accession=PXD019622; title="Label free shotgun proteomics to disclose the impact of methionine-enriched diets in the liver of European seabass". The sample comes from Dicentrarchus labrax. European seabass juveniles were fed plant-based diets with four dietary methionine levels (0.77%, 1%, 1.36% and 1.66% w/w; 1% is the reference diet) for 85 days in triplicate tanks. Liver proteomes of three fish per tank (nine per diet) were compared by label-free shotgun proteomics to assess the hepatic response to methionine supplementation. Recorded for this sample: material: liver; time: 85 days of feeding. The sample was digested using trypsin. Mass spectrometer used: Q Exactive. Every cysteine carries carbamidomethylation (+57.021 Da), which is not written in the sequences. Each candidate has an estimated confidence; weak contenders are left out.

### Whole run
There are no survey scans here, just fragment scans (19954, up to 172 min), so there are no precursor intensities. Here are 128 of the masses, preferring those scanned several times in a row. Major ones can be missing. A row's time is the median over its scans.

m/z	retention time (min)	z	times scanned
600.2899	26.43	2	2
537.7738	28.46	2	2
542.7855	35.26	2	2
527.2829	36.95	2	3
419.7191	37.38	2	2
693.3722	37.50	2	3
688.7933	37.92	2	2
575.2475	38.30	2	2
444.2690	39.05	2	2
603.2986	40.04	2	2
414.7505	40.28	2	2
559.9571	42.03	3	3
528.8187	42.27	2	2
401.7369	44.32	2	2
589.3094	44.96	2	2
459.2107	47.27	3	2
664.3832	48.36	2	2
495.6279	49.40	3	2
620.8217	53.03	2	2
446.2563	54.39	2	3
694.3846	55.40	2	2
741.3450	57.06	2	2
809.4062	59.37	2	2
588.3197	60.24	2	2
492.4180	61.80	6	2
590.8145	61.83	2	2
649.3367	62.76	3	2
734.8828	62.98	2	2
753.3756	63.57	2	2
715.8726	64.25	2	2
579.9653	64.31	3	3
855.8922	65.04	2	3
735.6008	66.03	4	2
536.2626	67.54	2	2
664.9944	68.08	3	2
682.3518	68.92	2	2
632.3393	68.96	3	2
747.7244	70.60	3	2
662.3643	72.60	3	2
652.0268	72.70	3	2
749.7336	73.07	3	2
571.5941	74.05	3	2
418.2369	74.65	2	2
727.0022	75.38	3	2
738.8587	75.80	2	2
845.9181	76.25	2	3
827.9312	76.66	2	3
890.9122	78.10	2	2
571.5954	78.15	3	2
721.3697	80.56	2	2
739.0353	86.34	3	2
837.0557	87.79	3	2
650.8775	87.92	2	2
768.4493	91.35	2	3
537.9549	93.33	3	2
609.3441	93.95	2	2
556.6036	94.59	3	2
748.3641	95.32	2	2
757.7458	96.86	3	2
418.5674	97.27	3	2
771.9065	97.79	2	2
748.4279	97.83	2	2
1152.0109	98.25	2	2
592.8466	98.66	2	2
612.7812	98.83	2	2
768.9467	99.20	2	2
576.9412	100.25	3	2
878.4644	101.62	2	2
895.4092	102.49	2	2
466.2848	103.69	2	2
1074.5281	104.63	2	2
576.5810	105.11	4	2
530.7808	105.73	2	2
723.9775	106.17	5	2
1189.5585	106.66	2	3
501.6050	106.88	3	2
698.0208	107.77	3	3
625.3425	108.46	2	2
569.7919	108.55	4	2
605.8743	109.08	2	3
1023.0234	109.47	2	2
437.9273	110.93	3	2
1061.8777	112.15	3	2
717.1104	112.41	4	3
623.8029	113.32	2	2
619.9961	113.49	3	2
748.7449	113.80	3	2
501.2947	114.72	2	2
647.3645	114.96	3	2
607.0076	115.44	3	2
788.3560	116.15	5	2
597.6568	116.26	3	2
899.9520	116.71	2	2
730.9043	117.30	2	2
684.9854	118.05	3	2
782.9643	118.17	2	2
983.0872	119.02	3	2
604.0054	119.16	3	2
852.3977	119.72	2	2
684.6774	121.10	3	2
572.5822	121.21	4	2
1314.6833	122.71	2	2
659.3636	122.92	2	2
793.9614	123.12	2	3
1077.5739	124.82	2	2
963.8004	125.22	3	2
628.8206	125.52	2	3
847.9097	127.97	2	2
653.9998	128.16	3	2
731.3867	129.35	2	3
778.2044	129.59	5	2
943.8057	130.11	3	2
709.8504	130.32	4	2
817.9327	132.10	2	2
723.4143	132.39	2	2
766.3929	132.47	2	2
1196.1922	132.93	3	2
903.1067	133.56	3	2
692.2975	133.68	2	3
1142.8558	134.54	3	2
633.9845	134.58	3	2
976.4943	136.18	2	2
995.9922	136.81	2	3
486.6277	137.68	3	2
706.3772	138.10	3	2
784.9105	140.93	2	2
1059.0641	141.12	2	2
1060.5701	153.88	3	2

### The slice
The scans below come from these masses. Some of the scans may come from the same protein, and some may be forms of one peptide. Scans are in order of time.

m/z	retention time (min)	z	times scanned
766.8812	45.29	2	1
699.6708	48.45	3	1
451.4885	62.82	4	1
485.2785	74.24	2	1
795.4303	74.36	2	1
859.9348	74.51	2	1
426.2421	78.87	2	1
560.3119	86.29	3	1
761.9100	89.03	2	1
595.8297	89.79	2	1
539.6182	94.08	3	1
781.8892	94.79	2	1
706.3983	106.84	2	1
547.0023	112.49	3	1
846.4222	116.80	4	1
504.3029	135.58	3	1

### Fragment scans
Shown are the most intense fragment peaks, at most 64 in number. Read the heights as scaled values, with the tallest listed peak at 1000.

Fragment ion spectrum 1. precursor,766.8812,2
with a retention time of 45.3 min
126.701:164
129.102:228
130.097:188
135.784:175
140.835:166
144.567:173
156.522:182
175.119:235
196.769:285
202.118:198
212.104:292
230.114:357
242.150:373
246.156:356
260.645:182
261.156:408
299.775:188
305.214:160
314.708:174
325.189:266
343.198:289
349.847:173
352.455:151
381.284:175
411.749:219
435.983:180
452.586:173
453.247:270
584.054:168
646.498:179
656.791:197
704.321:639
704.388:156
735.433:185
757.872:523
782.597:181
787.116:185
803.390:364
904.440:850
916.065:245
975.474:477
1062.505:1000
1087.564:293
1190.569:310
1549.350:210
Suggested sequence: QTLQSATVEAEEAR - 99%
Protein: Serine/threonine-protein phosphatase (ppp3ccb, A0A8C4IHB8)
Marked peaks: 175.12 is y(1)+, 202.12 is a(2)+, 212.10 is b(2)-H2O+, 230.11 is b(2)+, 242.15 is int. LQ, 246.16 is y(2)+, 325.19 is b(3)-H2O+, 343.20 is b(3)+, 453.25 is b(4)-H2O+, 704.32 is y(6)+, 757.87 is prec-H2O++, 803.39 is y(7)+, 904.44 is y(8)+, 975.47 is y(9)+, 1062.51 is y(10)+, 1190.57 is y(11)+

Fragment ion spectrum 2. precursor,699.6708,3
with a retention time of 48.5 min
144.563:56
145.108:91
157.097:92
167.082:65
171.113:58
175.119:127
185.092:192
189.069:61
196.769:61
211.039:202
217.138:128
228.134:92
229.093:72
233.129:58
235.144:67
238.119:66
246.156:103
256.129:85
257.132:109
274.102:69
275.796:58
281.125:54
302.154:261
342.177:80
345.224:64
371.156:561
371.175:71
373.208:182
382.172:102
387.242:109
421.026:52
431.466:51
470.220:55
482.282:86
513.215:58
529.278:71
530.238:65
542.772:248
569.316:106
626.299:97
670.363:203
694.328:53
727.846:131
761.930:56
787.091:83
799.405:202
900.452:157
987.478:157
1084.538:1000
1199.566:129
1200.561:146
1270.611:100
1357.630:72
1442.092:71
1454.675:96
Suggested sequence: LGMINNPSADPSTETSHVAR - 99%
Protein: UDP-glucose ceramide glucosyltransferase-like 1 (uggt1, A0A8C4EPA9)
Marked peaks: 157.10 is int. PS-CO, 167.08 is int. PS-H2O, 171.11 is b(2)+, 175.12 is y(1)+, 185.09 is int. PS, 189.07 is int. GM, 228.13 is int. IN, 229.09 is int. NN, 233.13 is y(4)-NH3++, 238.12 is int. PSA-H2O, 246.16 is y(2)+, 256.13 is int. PSA, 274.10 is int. SAD, 302.15 is b(3)+, 342.18 is int. INN, 345.22 is y(3)+, 371.16 is int. PSAD, 482.28 is y(4)+, 529.28 is b(5)+, 542.77 is y(10)++, 569.32 is y(5)+, 626.30 is b(6)-NH3+, 670.36 is y(6)+, 727.85 is y(14)++, 799.41 is y(7)+, 900.45 is y(8)+, 987.48 is y(9)+, 1084.54 is y(10)+, 1199.57 is y(11)+, 1200.56 is y(11)+ 13C, 1270.61 is y(12)+, 1357.63 is y(13)+, 1454.68 is y(14)+

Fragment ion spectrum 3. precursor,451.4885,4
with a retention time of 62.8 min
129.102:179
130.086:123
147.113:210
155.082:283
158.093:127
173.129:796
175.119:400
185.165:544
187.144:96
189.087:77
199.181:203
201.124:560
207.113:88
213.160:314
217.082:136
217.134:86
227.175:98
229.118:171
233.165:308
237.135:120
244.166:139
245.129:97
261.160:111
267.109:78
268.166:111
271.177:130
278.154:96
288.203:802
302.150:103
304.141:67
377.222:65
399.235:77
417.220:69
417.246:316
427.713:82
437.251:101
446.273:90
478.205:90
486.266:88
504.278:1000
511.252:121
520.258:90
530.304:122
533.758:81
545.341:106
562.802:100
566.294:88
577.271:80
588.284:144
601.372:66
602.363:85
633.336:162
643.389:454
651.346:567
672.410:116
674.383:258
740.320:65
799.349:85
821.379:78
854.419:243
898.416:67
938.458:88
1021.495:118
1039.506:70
Suggested sequence: SLVHEKDETIFSEIR - 99%
Protein: Proteasome activator complex subunit 2 (psme2, A0A8P4K118)
Marked peaks: 158.09 is y(1)-NH3+, 173.13 is a(2)+, 175.12 is y(1)+, 185.17 is int. LV-CO, 189.09 is int. SE-CO, 201.12 is b(2)+, 213.16 is int. LV, 217.08 is int. SE, 233.17 is int. IF-CO, 237.14 is int. VH, 261.16 is int. IF, 267.11 is int. HE, 271.18 is y(2)-NH3+, 288.20 is y(2)+, 399.24 is y(3)-H2O+, 417.25 is y(3)+, 437.25 is b(4)+, 486.27 is y(4)-H2O+, 504.28 is y(4)+, 511.25 is b(9)-H2O++, 520.26 is b(9)++, 566.29 is b(5)+, 633.34 is y(5)-H2O+, 651.35 is y(5)+, 938.46 is b(8)+, 1021.50 is b(9)-H2O+, 1039.51 is b(9)+

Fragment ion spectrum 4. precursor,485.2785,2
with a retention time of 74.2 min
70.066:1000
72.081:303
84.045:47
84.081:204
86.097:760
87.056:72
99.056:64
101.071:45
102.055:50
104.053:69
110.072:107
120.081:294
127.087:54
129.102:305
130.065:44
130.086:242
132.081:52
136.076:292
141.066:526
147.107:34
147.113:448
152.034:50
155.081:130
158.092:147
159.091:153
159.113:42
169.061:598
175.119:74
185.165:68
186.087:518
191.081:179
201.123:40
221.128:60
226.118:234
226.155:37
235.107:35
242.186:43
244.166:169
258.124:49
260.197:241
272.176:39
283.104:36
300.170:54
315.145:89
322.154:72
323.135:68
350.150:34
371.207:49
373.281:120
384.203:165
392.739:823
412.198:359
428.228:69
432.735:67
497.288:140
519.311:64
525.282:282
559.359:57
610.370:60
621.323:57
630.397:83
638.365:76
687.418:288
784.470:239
Suggested sequence: ANPGAWILK - 99%
Protein: UDP-glucose ceramide glucosyltransferase-like 1 (uggt1, A0A8C4EPA9)
Marked peaks: 70.07 is imm. P, 84.08 is imm. K-NH3, 86.10 is imm. L/I, 87.06 is imm. N, 127.09 is int. PG-CO, 129.10 is y(1)-H2O+, 130.09 is y(1)-NH3+, 147.11 is y(1)+, 155.08 is int. PG, 158.09 is a(2)+, 159.09 is imm. W, 169.06 is b(2)-NH3+, 186.09 is b(2)+, 226.12 is int. PGA, 242.19 is y(2)-H2O+, 258.12 is int. AW, 260.20 is y(2)+, 272.18 is int. WI-CO, 300.17 is int. WI, 315.15 is int. GAW, 322.15 is b(4)-H2O+, 323.14 is b(4)-NH3+, 371.21 is int. AWI, 373.28 is y(3)+, 392.74 is y(7)++, 412.20 is int. PGAW, 428.23 is int. GAWI, 525.28 is int. PGAWI, 559.36 is y(4)+, 630.40 is y(5)+, 638.37 is int. PGAWIL, 687.42 is y(6)+, 784.47 is y(7)+

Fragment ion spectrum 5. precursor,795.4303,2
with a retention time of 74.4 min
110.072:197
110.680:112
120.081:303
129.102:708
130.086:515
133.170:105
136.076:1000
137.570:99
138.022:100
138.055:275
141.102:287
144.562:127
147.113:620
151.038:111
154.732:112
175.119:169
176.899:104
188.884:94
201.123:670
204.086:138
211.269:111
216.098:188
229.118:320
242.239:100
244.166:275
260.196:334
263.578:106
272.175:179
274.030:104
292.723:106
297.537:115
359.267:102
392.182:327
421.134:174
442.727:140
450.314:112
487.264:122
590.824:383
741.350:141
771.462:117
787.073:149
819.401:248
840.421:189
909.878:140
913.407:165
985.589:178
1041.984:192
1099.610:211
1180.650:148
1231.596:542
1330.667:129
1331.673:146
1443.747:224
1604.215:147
Suggested sequence: DLYVDGRPSVEVLK - 99%
Protein: Serine/threonine-protein phosphatase (ppp3ccb, A0A8C4IHB8)
Marked peaks: 129.10 is y(1)-H2O+, 130.09 is y(1)-NH3+, 136.08 is imm. Y, 147.11 is y(1)+, 201.12 is a(2)+, 229.12 is b(2)+, 260.20 is y(2)+, 359.27 is y(3)+, 392.18 is b(3)+, 771.46 is y(7)+, 819.40 is b(7)+, 1099.61 is y(10)+, 1231.60 is b(11)+, 1330.67 is b(12)+, 1331.67 is b(12)+ 13C, 1443.75 is b(13)+

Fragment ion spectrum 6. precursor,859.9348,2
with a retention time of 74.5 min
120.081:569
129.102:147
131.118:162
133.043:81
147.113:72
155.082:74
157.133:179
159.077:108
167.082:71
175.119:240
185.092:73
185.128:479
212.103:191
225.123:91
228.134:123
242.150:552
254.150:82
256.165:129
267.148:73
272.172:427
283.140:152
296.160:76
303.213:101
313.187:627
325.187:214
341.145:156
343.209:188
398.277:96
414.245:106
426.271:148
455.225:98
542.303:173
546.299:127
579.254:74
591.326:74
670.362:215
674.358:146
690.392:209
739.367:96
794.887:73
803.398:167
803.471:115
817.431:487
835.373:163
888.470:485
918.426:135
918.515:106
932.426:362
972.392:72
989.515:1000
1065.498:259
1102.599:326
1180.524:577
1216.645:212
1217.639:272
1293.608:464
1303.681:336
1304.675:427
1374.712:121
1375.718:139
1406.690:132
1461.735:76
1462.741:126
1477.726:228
Suggested sequence: LQALLDFDEQGGEKR - 90%
Protein: Major vault protein (mvp, A0A8C4DMN4)
Marked peaks: 120.08 is imm. F, 175.12 is y(1)+, 225.12 is b(2)-NH3+, 242.15 is b(2)+, 296.16 is b(3)-NH3+, 303.21 is y(2)+, 313.19 is b(3)+, 398.28 is a(4)+, 414.25 is y(3)-H2O+, 426.27 is b(4)+, 546.30 is y(5)+, 674.36 is y(6)+, 739.37 is y(13)++, 794.89 is y(14)-NH3++, 803.40 is y(7)+, 918.43 is y(8)+, 1065.50 is y(9)+, 1180.52 is y(10)+, 1293.61 is y(11)+, 1406.69 is y(12)+, 1477.73 is y(13)+

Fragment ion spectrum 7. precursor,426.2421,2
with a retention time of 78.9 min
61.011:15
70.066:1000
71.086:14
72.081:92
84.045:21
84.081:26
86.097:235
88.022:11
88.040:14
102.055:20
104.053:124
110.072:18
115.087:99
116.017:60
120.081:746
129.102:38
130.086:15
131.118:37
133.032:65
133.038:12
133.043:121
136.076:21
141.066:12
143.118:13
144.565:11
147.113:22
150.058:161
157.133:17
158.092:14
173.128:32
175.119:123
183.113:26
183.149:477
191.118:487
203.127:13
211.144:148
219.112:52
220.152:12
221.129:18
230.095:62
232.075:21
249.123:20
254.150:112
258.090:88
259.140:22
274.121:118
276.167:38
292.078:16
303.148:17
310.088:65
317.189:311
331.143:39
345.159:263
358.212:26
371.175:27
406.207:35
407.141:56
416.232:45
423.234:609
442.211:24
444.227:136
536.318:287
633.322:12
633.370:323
Suggested sequence: AFPIFTR - 99%
Protein: Aminopeptidase like 1 (A0A8P4G9P6)
Marked peaks: 70.07 is imm. P, 86.10 is imm. L/I, 120.08 is imm. F, 158.09 is y(1)-NH3+, 175.12 is y(1)+, 183.15 is int. PI-CO, 191.12 is a(2)+, 211.14 is int. PI, 219.11 is b(2)+, 221.13 is int. FT-CO, 249.12 is int. FT, 259.14 is y(2)-NH3+, 276.17 is y(2)+, 317.19 is y(5)++, 358.21 is int. FPI, 406.21 is y(3)-NH3+, 423.23 is y(3)+, 536.32 is y(4)+, 633.37 is y(5)+

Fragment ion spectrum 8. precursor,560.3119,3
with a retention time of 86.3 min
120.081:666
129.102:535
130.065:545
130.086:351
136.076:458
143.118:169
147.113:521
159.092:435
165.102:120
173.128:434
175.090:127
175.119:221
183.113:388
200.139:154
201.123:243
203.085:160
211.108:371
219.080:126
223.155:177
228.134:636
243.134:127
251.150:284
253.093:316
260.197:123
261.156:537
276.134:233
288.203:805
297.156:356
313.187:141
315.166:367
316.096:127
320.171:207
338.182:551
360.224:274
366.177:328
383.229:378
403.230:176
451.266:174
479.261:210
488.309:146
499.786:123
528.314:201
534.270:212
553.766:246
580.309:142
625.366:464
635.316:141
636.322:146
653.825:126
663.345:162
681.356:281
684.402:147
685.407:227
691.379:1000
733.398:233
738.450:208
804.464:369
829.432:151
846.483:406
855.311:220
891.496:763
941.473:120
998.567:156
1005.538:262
Suggested sequence: SLHIETPYIHDILK - 99%
Protein: UDP-glucose ceramide glucosyltransferase-like 1 (uggt1, A0A8C4EPA9)
Marked peaks: 129.10 is y(1)-H2O+, 130.09 is y(1)-NH3+, 136.08 is imm. Y, 147.11 is y(1)+, 173.13 is a(2)+, 183.11 is b(2)-H2O+, 201.12 is b(2)+, 260.20 is y(2)+, 313.19 is y(5)++, 320.17 is b(3)-H2O+, 338.18 is b(3)+, 366.18 is int. IHD, 451.27 is b(4)+, 479.26 is int. IHDI, 488.31 is y(4)+, 499.79 is y(8)++, 580.31 is b(5)+, 625.37 is y(5)+, 653.83 is b(11)++, 663.35 is b(6)-H2O+, 681.36 is b(6)+, 738.45 is y(6)+, 941.47 is b(8)+, 998.57 is y(8)+
Probably mixed in: LNSLMSLVNK [z=2] - 228.13 is b(2)+, 261.16 is y(2)+, 315.17 is b(3)+, 360.22 is y(3)+, 691.38 is y(6)+, 804.46 is y(7)+, 891.50 is y(8)+, 1005.54 is y(9)+

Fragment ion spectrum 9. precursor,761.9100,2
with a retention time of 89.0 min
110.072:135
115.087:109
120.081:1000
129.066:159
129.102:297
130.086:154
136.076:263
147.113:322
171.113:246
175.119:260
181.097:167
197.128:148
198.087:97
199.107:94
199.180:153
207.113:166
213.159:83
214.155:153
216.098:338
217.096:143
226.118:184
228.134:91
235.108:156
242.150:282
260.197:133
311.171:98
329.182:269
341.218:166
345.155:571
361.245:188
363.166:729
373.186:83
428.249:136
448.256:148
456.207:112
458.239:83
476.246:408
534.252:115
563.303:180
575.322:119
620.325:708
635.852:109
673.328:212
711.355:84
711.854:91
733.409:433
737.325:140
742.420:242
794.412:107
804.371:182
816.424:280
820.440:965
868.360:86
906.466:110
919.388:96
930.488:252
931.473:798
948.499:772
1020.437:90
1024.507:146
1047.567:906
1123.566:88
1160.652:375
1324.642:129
Suggested sequence: FSQLVQSLGSDTLK - 99%
Protein: Major vault protein (mvp, A0A8C4DMN4)
Marked peaks: 120.08 is imm. F, 129.10 is y(1)-H2O+, 130.09 is y(1)-NH3+, 147.11 is y(1)+, 171.11 is int. LG, 198.09 is int. SQ-H2O, 207.11 is a(2)+, 213.16 is int. LV, 214.16 is int. QL-CO, 216.10 is int. SQ, 217.10 is b(2)-H2O+, 228.13 is int. VQ, 235.11 is b(2)+, 242.15 is int. QL, 260.20 is y(2)+, 311.17 is int. SQL-H2O, 329.18 is int. SQL, 341.22 is int. QLV, 345.16 is b(3)-H2O+, 361.25 is y(3)+, 363.17 is b(3)+, 428.25 is int. SQLV, 448.26 is a(4)+, 458.24 is b(4)-H2O+, 476.25 is b(4)+, 563.30 is y(5)+, 575.32 is b(5)+, 620.33 is y(6)+, 635.85 is y(12)-H2O++, 733.41 is y(7)+, 820.44 is y(8)+, 930.49 is y(9)-H2O+, 931.47 is y(9)-NH3+, 948.50 is y(9)+, 1160.65 is y(11)+

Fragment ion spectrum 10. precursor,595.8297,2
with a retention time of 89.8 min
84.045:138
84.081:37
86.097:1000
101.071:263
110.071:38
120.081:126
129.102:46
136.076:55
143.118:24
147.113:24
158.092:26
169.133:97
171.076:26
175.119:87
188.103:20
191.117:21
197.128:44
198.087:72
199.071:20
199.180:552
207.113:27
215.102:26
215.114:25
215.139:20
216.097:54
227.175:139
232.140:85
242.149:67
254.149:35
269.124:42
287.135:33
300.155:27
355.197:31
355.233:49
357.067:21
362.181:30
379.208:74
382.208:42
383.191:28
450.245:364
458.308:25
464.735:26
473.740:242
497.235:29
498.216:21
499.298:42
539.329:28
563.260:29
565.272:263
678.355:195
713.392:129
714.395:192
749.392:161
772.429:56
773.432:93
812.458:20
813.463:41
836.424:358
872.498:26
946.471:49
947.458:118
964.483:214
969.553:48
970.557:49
Suggested sequence: LIQSALDAFGR - 99%
Protein: Peroxisomal multifunctional enzyme type 2 (hsd17b4, A0A8C4I4R0)
Marked peaks: 84.05 is imm. Q-NH3, 86.10 is imm. L/I, 101.07 is imm. Q, 120.08 is imm. F, 158.09 is y(1)-NH3+, 175.12 is y(1)+, 188.10 is int. QS-CO, 198.09 is int. QS-H2O, 199.18 is a(2)+, 215.11 is y(2)-NH3+, 216.10 is int. QS, 227.18 is b(2)+, 232.14 is y(2)+, 242.15 is int. IQ, 269.12 is int. QSA-H2O, 287.14 is int. QSA, 300.16 is int. ALD, 355.23 is b(3)+, 362.18 is y(3)-NH3+, 379.21 is y(3)+, 450.25 is y(4)+, 473.74 is y(9)-H2O++, 565.27 is y(5)+, 678.36 is y(6)+, 749.39 is y(7)+, 836.42 is y(8)+, 946.47 is y(9)-H2O+, 947.46 is y(9)-NH3+, 964.48 is y(9)+

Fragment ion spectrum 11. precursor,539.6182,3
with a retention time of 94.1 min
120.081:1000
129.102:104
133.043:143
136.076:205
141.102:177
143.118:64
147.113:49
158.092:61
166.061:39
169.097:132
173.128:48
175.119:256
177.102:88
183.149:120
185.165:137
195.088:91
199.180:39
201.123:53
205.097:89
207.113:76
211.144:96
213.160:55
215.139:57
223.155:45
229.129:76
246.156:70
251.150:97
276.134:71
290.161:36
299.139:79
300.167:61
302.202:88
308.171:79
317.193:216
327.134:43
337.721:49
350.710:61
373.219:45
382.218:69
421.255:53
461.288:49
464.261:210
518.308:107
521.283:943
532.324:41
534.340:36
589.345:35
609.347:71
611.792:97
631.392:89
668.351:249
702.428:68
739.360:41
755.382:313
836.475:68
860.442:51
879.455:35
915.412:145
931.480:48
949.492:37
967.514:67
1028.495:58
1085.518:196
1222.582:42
Suggested sequence: APILHGLCSFGFAAR - 99%
Protein: Peroxisomal multifunctional enzyme type 2 (hsd17b4, A0A8C4I4R0)
Marked peaks: 120.08 is imm. F, 133.04 is imm. C(cam), 141.10 is a(2)+, 158.09 is y(1)-NH3+, 169.10 is b(2)+, 175.12 is y(1)+, 177.10 is int. FG-CO, 183.15 is int. PI-CO, 195.09 is int. HG, 205.10 is int. FG, 211.14 is int. PI, 223.16 is int. LH-CO, 229.13 is y(2)-NH3+, 246.16 is y(2)+, 251.15 is int. LH, 276.13 is int. GFA, 300.17 is y(3)-NH3+, 308.17 is int. LHG, 317.19 is y(3)+, 421.26 is int. ILHG, 461.29 is int. PILH, 464.26 is y(4)+, 518.31 is int. PILHG, 521.28 is y(5)+, 532.32 is b(5)+, 589.35 is b(6)+, 611.79 is y(11)++, 631.39 is int. PILHGL, 668.35 is y(6)+, 702.43 is b(7)+, 755.38 is y(7)+, 915.41 is y(8)+, 931.48 is b(9)-H2O+, 949.49 is b(9)+, 1028.50 is y(9)+, 1085.52 is y(10)+, 1222.58 is y(11)+

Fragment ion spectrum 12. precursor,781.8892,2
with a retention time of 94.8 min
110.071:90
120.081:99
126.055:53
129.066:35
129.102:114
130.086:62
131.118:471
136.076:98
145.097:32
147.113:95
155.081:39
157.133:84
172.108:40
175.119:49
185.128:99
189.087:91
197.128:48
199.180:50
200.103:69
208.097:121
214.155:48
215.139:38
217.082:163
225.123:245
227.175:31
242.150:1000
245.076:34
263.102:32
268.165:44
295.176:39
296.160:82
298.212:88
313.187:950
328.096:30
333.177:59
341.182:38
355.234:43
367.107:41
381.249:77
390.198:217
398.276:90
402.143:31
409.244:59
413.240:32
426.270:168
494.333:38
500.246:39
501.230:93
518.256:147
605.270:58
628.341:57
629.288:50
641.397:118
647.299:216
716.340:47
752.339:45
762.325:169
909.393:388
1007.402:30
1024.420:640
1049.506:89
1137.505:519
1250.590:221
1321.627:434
Against scan 6, this peptide measures about 156.09 Da lighter. Recurring here: scan 6's b(2)+, b(3)+ and b(4)+. Shifted by that mass: that scan's y(5)+ to 390.20 (y(4)+ here), y(6)+ to 518.26 (y(5)+ here), y(7)+ to 647.30 (y(6)+ here), y(8)+ to 762.33 (y(7)+ here), y(9)+ to 909.39 (y(8)+ here).
Suggested sequence: LQALLDFDEQGGEK - 99%
Protein: Major vault protein (mvp, A0A8C4DMN4)
Marked peaks: 120.08 is imm. F, 129.10 is y(1)-H2O+, 130.09 is y(1)-NH3+, 147.11 is y(1)+, 157.13 is int. AL-CO, 172.11 is int. QA-CO, 185.13 is int. AL, 199.18 is int. LL-CO, 200.10 is int. QA, 214.16 is a(2)+, 217.08 is int. DE-CO, 225.12 is b(2)-NH3+, 227.18 is int. LL, 242.15 is b(2)+, 245.08 is int. DE, 263.10 is int. DF, 295.18 is b(3)-H2O+, 296.16 is b(3)-NH3+, 298.21 is int. ALL, 313.19 is b(3)+, 333.18 is y(3)+, 390.20 is y(4)+, 398.28 is a(4)+, 409.24 is b(4)-NH3+, 413.24 is int. ALLD, 426.27 is b(4)+, 500.25 is y(5)-H2O+, 501.23 is y(5)-NH3+, 518.26 is y(5)+, 629.29 is y(6)-H2O+, 647.30 is y(6)+, 716.34 is y(13)-H2O++, 762.33 is y(7)+, 909.39 is y(8)+, 1007.40 is y(9)-NH3+, 1024.42 is y(9)+, 1137.51 is y(10)+, 1250.59 is y(11)+, 1321.63 is y(12)+

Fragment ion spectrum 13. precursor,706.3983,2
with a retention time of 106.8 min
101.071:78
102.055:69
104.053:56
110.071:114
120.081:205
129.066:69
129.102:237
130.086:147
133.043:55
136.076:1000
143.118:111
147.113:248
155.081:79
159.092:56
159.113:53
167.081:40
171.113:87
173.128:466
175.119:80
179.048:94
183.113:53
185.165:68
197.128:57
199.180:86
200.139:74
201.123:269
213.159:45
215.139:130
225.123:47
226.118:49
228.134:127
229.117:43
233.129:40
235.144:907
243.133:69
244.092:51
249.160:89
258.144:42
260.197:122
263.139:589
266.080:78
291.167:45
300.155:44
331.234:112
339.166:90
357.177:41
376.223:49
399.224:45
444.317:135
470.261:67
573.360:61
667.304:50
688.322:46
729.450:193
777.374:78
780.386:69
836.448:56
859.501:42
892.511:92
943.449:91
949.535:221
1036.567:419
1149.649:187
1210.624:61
Suggested sequence: VYLSGYGVELAIK - 99%
Protein: UDP-glucose ceramide glucosyltransferase-like 1 (uggt1, A0A8C4EPA9)
Marked peaks: 102.06 is imm. E, 129.10 is y(1)-H2O+, 130.09 is y(1)-NH3+, 136.08 is imm. Y, 147.11 is y(1)+, 173.13 is int. LS-CO, 183.11 is int. LS-H2O, 201.12 is int. LS, 215.14 is int. EL-CO, 225.12 is int. EL-H2O, 229.12 is int. VE, 235.14 is a(2)+, 243.13 is int. EL, 258.14 is int. LSG, 260.20 is y(2)+, 263.14 is b(2)+, 331.23 is y(3)+, 376.22 is b(3)+, 399.22 is int. GVEL, 444.32 is y(4)+, 573.36 is y(5)+, 729.45 is y(7)+, 892.51 is y(8)+, 949.54 is y(9)+, 1036.57 is y(10)+, 1149.65 is y(11)+

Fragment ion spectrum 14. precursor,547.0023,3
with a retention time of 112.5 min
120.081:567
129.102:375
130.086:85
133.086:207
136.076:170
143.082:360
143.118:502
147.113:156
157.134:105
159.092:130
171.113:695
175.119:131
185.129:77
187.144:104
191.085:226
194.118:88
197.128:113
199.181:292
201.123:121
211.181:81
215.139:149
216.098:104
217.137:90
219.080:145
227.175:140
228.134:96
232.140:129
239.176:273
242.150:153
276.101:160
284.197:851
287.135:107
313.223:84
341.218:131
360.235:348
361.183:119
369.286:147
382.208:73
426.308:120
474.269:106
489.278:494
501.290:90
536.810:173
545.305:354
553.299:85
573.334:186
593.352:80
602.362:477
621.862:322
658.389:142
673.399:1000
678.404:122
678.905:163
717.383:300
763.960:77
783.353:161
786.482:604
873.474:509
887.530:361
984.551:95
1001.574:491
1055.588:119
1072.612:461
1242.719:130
Suggested sequence: LGLLGLANTLAIEGRK - 99%
Protein: Peroxisomal multifunctional enzyme type 2 (hsd17b4, A0A8C4I4R0)
Marked peaks: 129.10 is y(1)-H2O+, 130.09 is y(1)-NH3+, 143.12 is a(2)+, 147.11 is y(1)+, 157.13 is int. LA-CO, 171.11 is b(2)+, 185.13 is int. LA, 187.14 is int. TL-CO, 197.13 is int. TL-H2O, 199.18 is int. LL-CO, 215.14 is int. TL, 216.10 is int. NT, 227.18 is int. LL, 242.15 is int. GLA, 284.20 is b(3)+, 287.14 is int. ANT, 341.22 is int. GLLG, 360.24 is y(3)+, 489.28 is y(4)+, 501.29 is y(9)++, 536.81 is y(10)++, 593.35 is y(11)++, 602.36 is y(5)+, 621.86 is y(12)++, 673.40 is y(6)+, 678.40 is y(13)++, 678.91 is y(13)++ 13C, 786.48 is y(7)+, 887.53 is y(8)+, 984.55 is y(9)-NH3+, 1001.57 is y(9)+, 1055.59 is y(10)-NH3+, 1072.61 is y(10)+, 1242.72 is y(12)+

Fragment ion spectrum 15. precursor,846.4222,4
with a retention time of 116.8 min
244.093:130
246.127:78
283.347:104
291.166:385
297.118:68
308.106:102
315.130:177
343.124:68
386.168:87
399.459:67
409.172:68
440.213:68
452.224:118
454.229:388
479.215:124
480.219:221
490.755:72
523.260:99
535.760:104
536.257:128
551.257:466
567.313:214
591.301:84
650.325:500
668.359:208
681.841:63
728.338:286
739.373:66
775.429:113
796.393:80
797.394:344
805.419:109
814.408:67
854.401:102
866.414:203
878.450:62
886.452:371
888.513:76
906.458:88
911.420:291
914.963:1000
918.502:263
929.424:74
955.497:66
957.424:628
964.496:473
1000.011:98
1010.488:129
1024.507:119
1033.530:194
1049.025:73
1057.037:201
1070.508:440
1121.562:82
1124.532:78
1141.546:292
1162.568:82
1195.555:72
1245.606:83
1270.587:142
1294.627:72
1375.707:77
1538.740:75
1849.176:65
Suggested sequence: DNLHAVFCLAENAVGPTATRPDDIHTLYSGK - 90%
Protein: Aminopeptidase like 1 (A0A8P4G9P6)
Marked peaks: 244.09 is int. EN, 291.17 is y(3)+, 297.12 is int. AEN-H2O, 308.11 is int. FC, 315.13 is int. AEN, 386.17 is int. AENA, 452.22 is a(4)+, 454.23 is y(4)+, 479.22 is b(8)++, 480.22 is b(4)+, 523.26 is a(5)+, 535.76 is b(9)++, 536.26 is b(9)++ 13C, 551.26 is b(5)+, 567.31 is y(5)+, 591.30 is y(16)+++, 650.33 is b(6)+, 668.36 is y(6)+, 728.34 is b(13)++, 797.39 is b(7)+, 805.42 is y(7)+, 886.45 is y(16)++, 914.96 is y(17)++, 918.50 is y(8)+, 929.42 is a(8)+, 955.50 is y(18)-H2O++, 957.42 is b(8)+, 964.50 is y(18)++, 1000.01 is y(19)++, 1033.53 is y(9)+, 1057.04 is y(20)++, 1070.51 is b(9)+, 1121.56 is y(21)++, 1141.55 is b(10)+, 1245.61 is y(11)+, 1270.59 is b(11)+

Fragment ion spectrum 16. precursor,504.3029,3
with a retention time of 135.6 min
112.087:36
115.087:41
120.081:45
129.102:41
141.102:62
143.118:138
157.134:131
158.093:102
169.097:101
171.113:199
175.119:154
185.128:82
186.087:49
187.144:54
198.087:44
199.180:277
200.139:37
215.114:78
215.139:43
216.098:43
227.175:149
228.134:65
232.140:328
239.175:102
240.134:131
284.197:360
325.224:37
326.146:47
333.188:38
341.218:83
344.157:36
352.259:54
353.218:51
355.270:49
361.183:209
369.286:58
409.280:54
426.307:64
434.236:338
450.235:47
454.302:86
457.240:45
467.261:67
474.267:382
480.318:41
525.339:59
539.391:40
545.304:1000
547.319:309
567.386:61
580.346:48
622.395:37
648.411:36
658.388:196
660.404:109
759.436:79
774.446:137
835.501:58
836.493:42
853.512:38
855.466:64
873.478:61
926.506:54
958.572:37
Compared with scan 14, the neutral mass is about 128.10 Da lighter. The peaks in common include scan 14's b(2)+ and b(3)+. Moved by the same mass: that scan's y(3)+ to 232.14 (y(2)+ here), y(4)+ to 361.18 (y(3)+ here), y(5)+ to 474.27 (y(4)+ here), y(6)+ to 545.30 (y(5)+ here), y(7)+ to 658.39 (y(6)+ here).
Suggested sequence: LGLLGLANTLAIEGR - 99%
Protein: Peroxisomal multifunctional enzyme type 2 (hsd17b4, A0A8C4I4R0)
Marked peaks: 112.09 is imm. R-NH3, 143.12 is a(2)+, 157.13 is int. LA-CO, 158.09 is y(1)-NH3+, 171.11 is b(2)+, 175.12 is y(1)+, 185.13 is int. LA, 186.09 is int. AN, 187.14 is int. TL-CO, 198.09 is int. NT-H2O, 199.18 is int. LL-CO, 215.11 is y(2)-NH3+, 215.14 is int. TL, 216.10 is int. NT, 227.18 is int. LL, 232.14 is y(2)+, 284.20 is b(3)+, 341.22 is int. GLLG, 344.16 is y(3)-NH3+, 361.18 is y(3)+, 426.31 is a(5)+, 454.30 is b(5)+, 457.24 is y(4)-NH3+, 474.27 is y(4)+, 539.39 is a(6)+, 545.30 is y(5)+, 567.39 is b(6)+, 658.39 is y(6)+, 759.44 is y(7)+, 835.50 is b(9)-H2O+, 836.49 is b(9)-NH3+, 853.51 is b(9)+, 855.47 is y(8)-H2O+, 873.48 is y(8)+, 926.51 is y(9)-H2O+

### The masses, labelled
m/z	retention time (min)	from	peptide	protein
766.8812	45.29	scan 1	QTLQSATVEAEEAR	ppp3ccb
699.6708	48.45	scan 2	LGMINNPSADPSTETSHVAR	uggt1
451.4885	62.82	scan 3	SLVHEKDETIFSEIR	psme2
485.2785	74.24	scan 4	ANPGAWILK	uggt1
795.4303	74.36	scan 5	DLYVDGRPSVEVLK	ppp3ccb
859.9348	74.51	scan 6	LQALLDFDEQGGEKR	mvp
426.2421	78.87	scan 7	AFPIFTR	Aminopeptidase like 1 (A0A8P4G9P6)
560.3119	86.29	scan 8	SLHIETPYIHDILK	uggt1
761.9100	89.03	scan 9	FSQLVQSLGSDTLK	mvp
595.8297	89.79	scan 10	LIQSALDAFGR	hsd17b4
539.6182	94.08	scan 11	APILHGLCSFGFAAR	hsd17b4
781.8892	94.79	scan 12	LQALLDFDEQGGEK	mvp
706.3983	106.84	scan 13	VYLSGYGVELAIK	uggt1
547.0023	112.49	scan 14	LGLLGLANTLAIEGRK	hsd17b4
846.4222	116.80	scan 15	DNLHAVFCLAENAVGPTATRPDDIHTLYSGK	Aminopeptidase like 1 (A0A8P4G9P6)
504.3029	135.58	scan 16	LGLLGLANTLAIEGR	hsd17b4

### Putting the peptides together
- Scans 1 and 5: 2 peptides of Serine/threonine-protein phosphatase (ppp3ccb, A0A8C4IHB8). These scans cover residues 42-55 and 450-463 of its 524 residues.
- Scans 2, 4, 8 and 13: 4 peptides of UDP-glucose ceramide glucosyltransferase-like 1 (uggt1, A0A8C4EPA9). These scans cover residues 215-227, 400-413, 739-758 and 1104-1112 of its 1493 residues.
- Scans 6, 9 and 12: 3 peptides of Major vault protein (mvp, A0A8C4DMN4). These scans cover residues 136-150 and 817-830 of its 883 residues.
- Scans 7 and 15: 2 peptides of Aminopeptidase like 1 (A0A8P4G9P6). These scans cover residues 130-136 and 307-337 of its 526 residues.
- Scans 10, 11, 14 and 16: 4 peptides of Peroxisomal multifunctional enzyme type 2 (hsd17b4, A0A8C4I4R0). These scans cover residues 80-90, 167-182 and 526-540 of its 734 residues.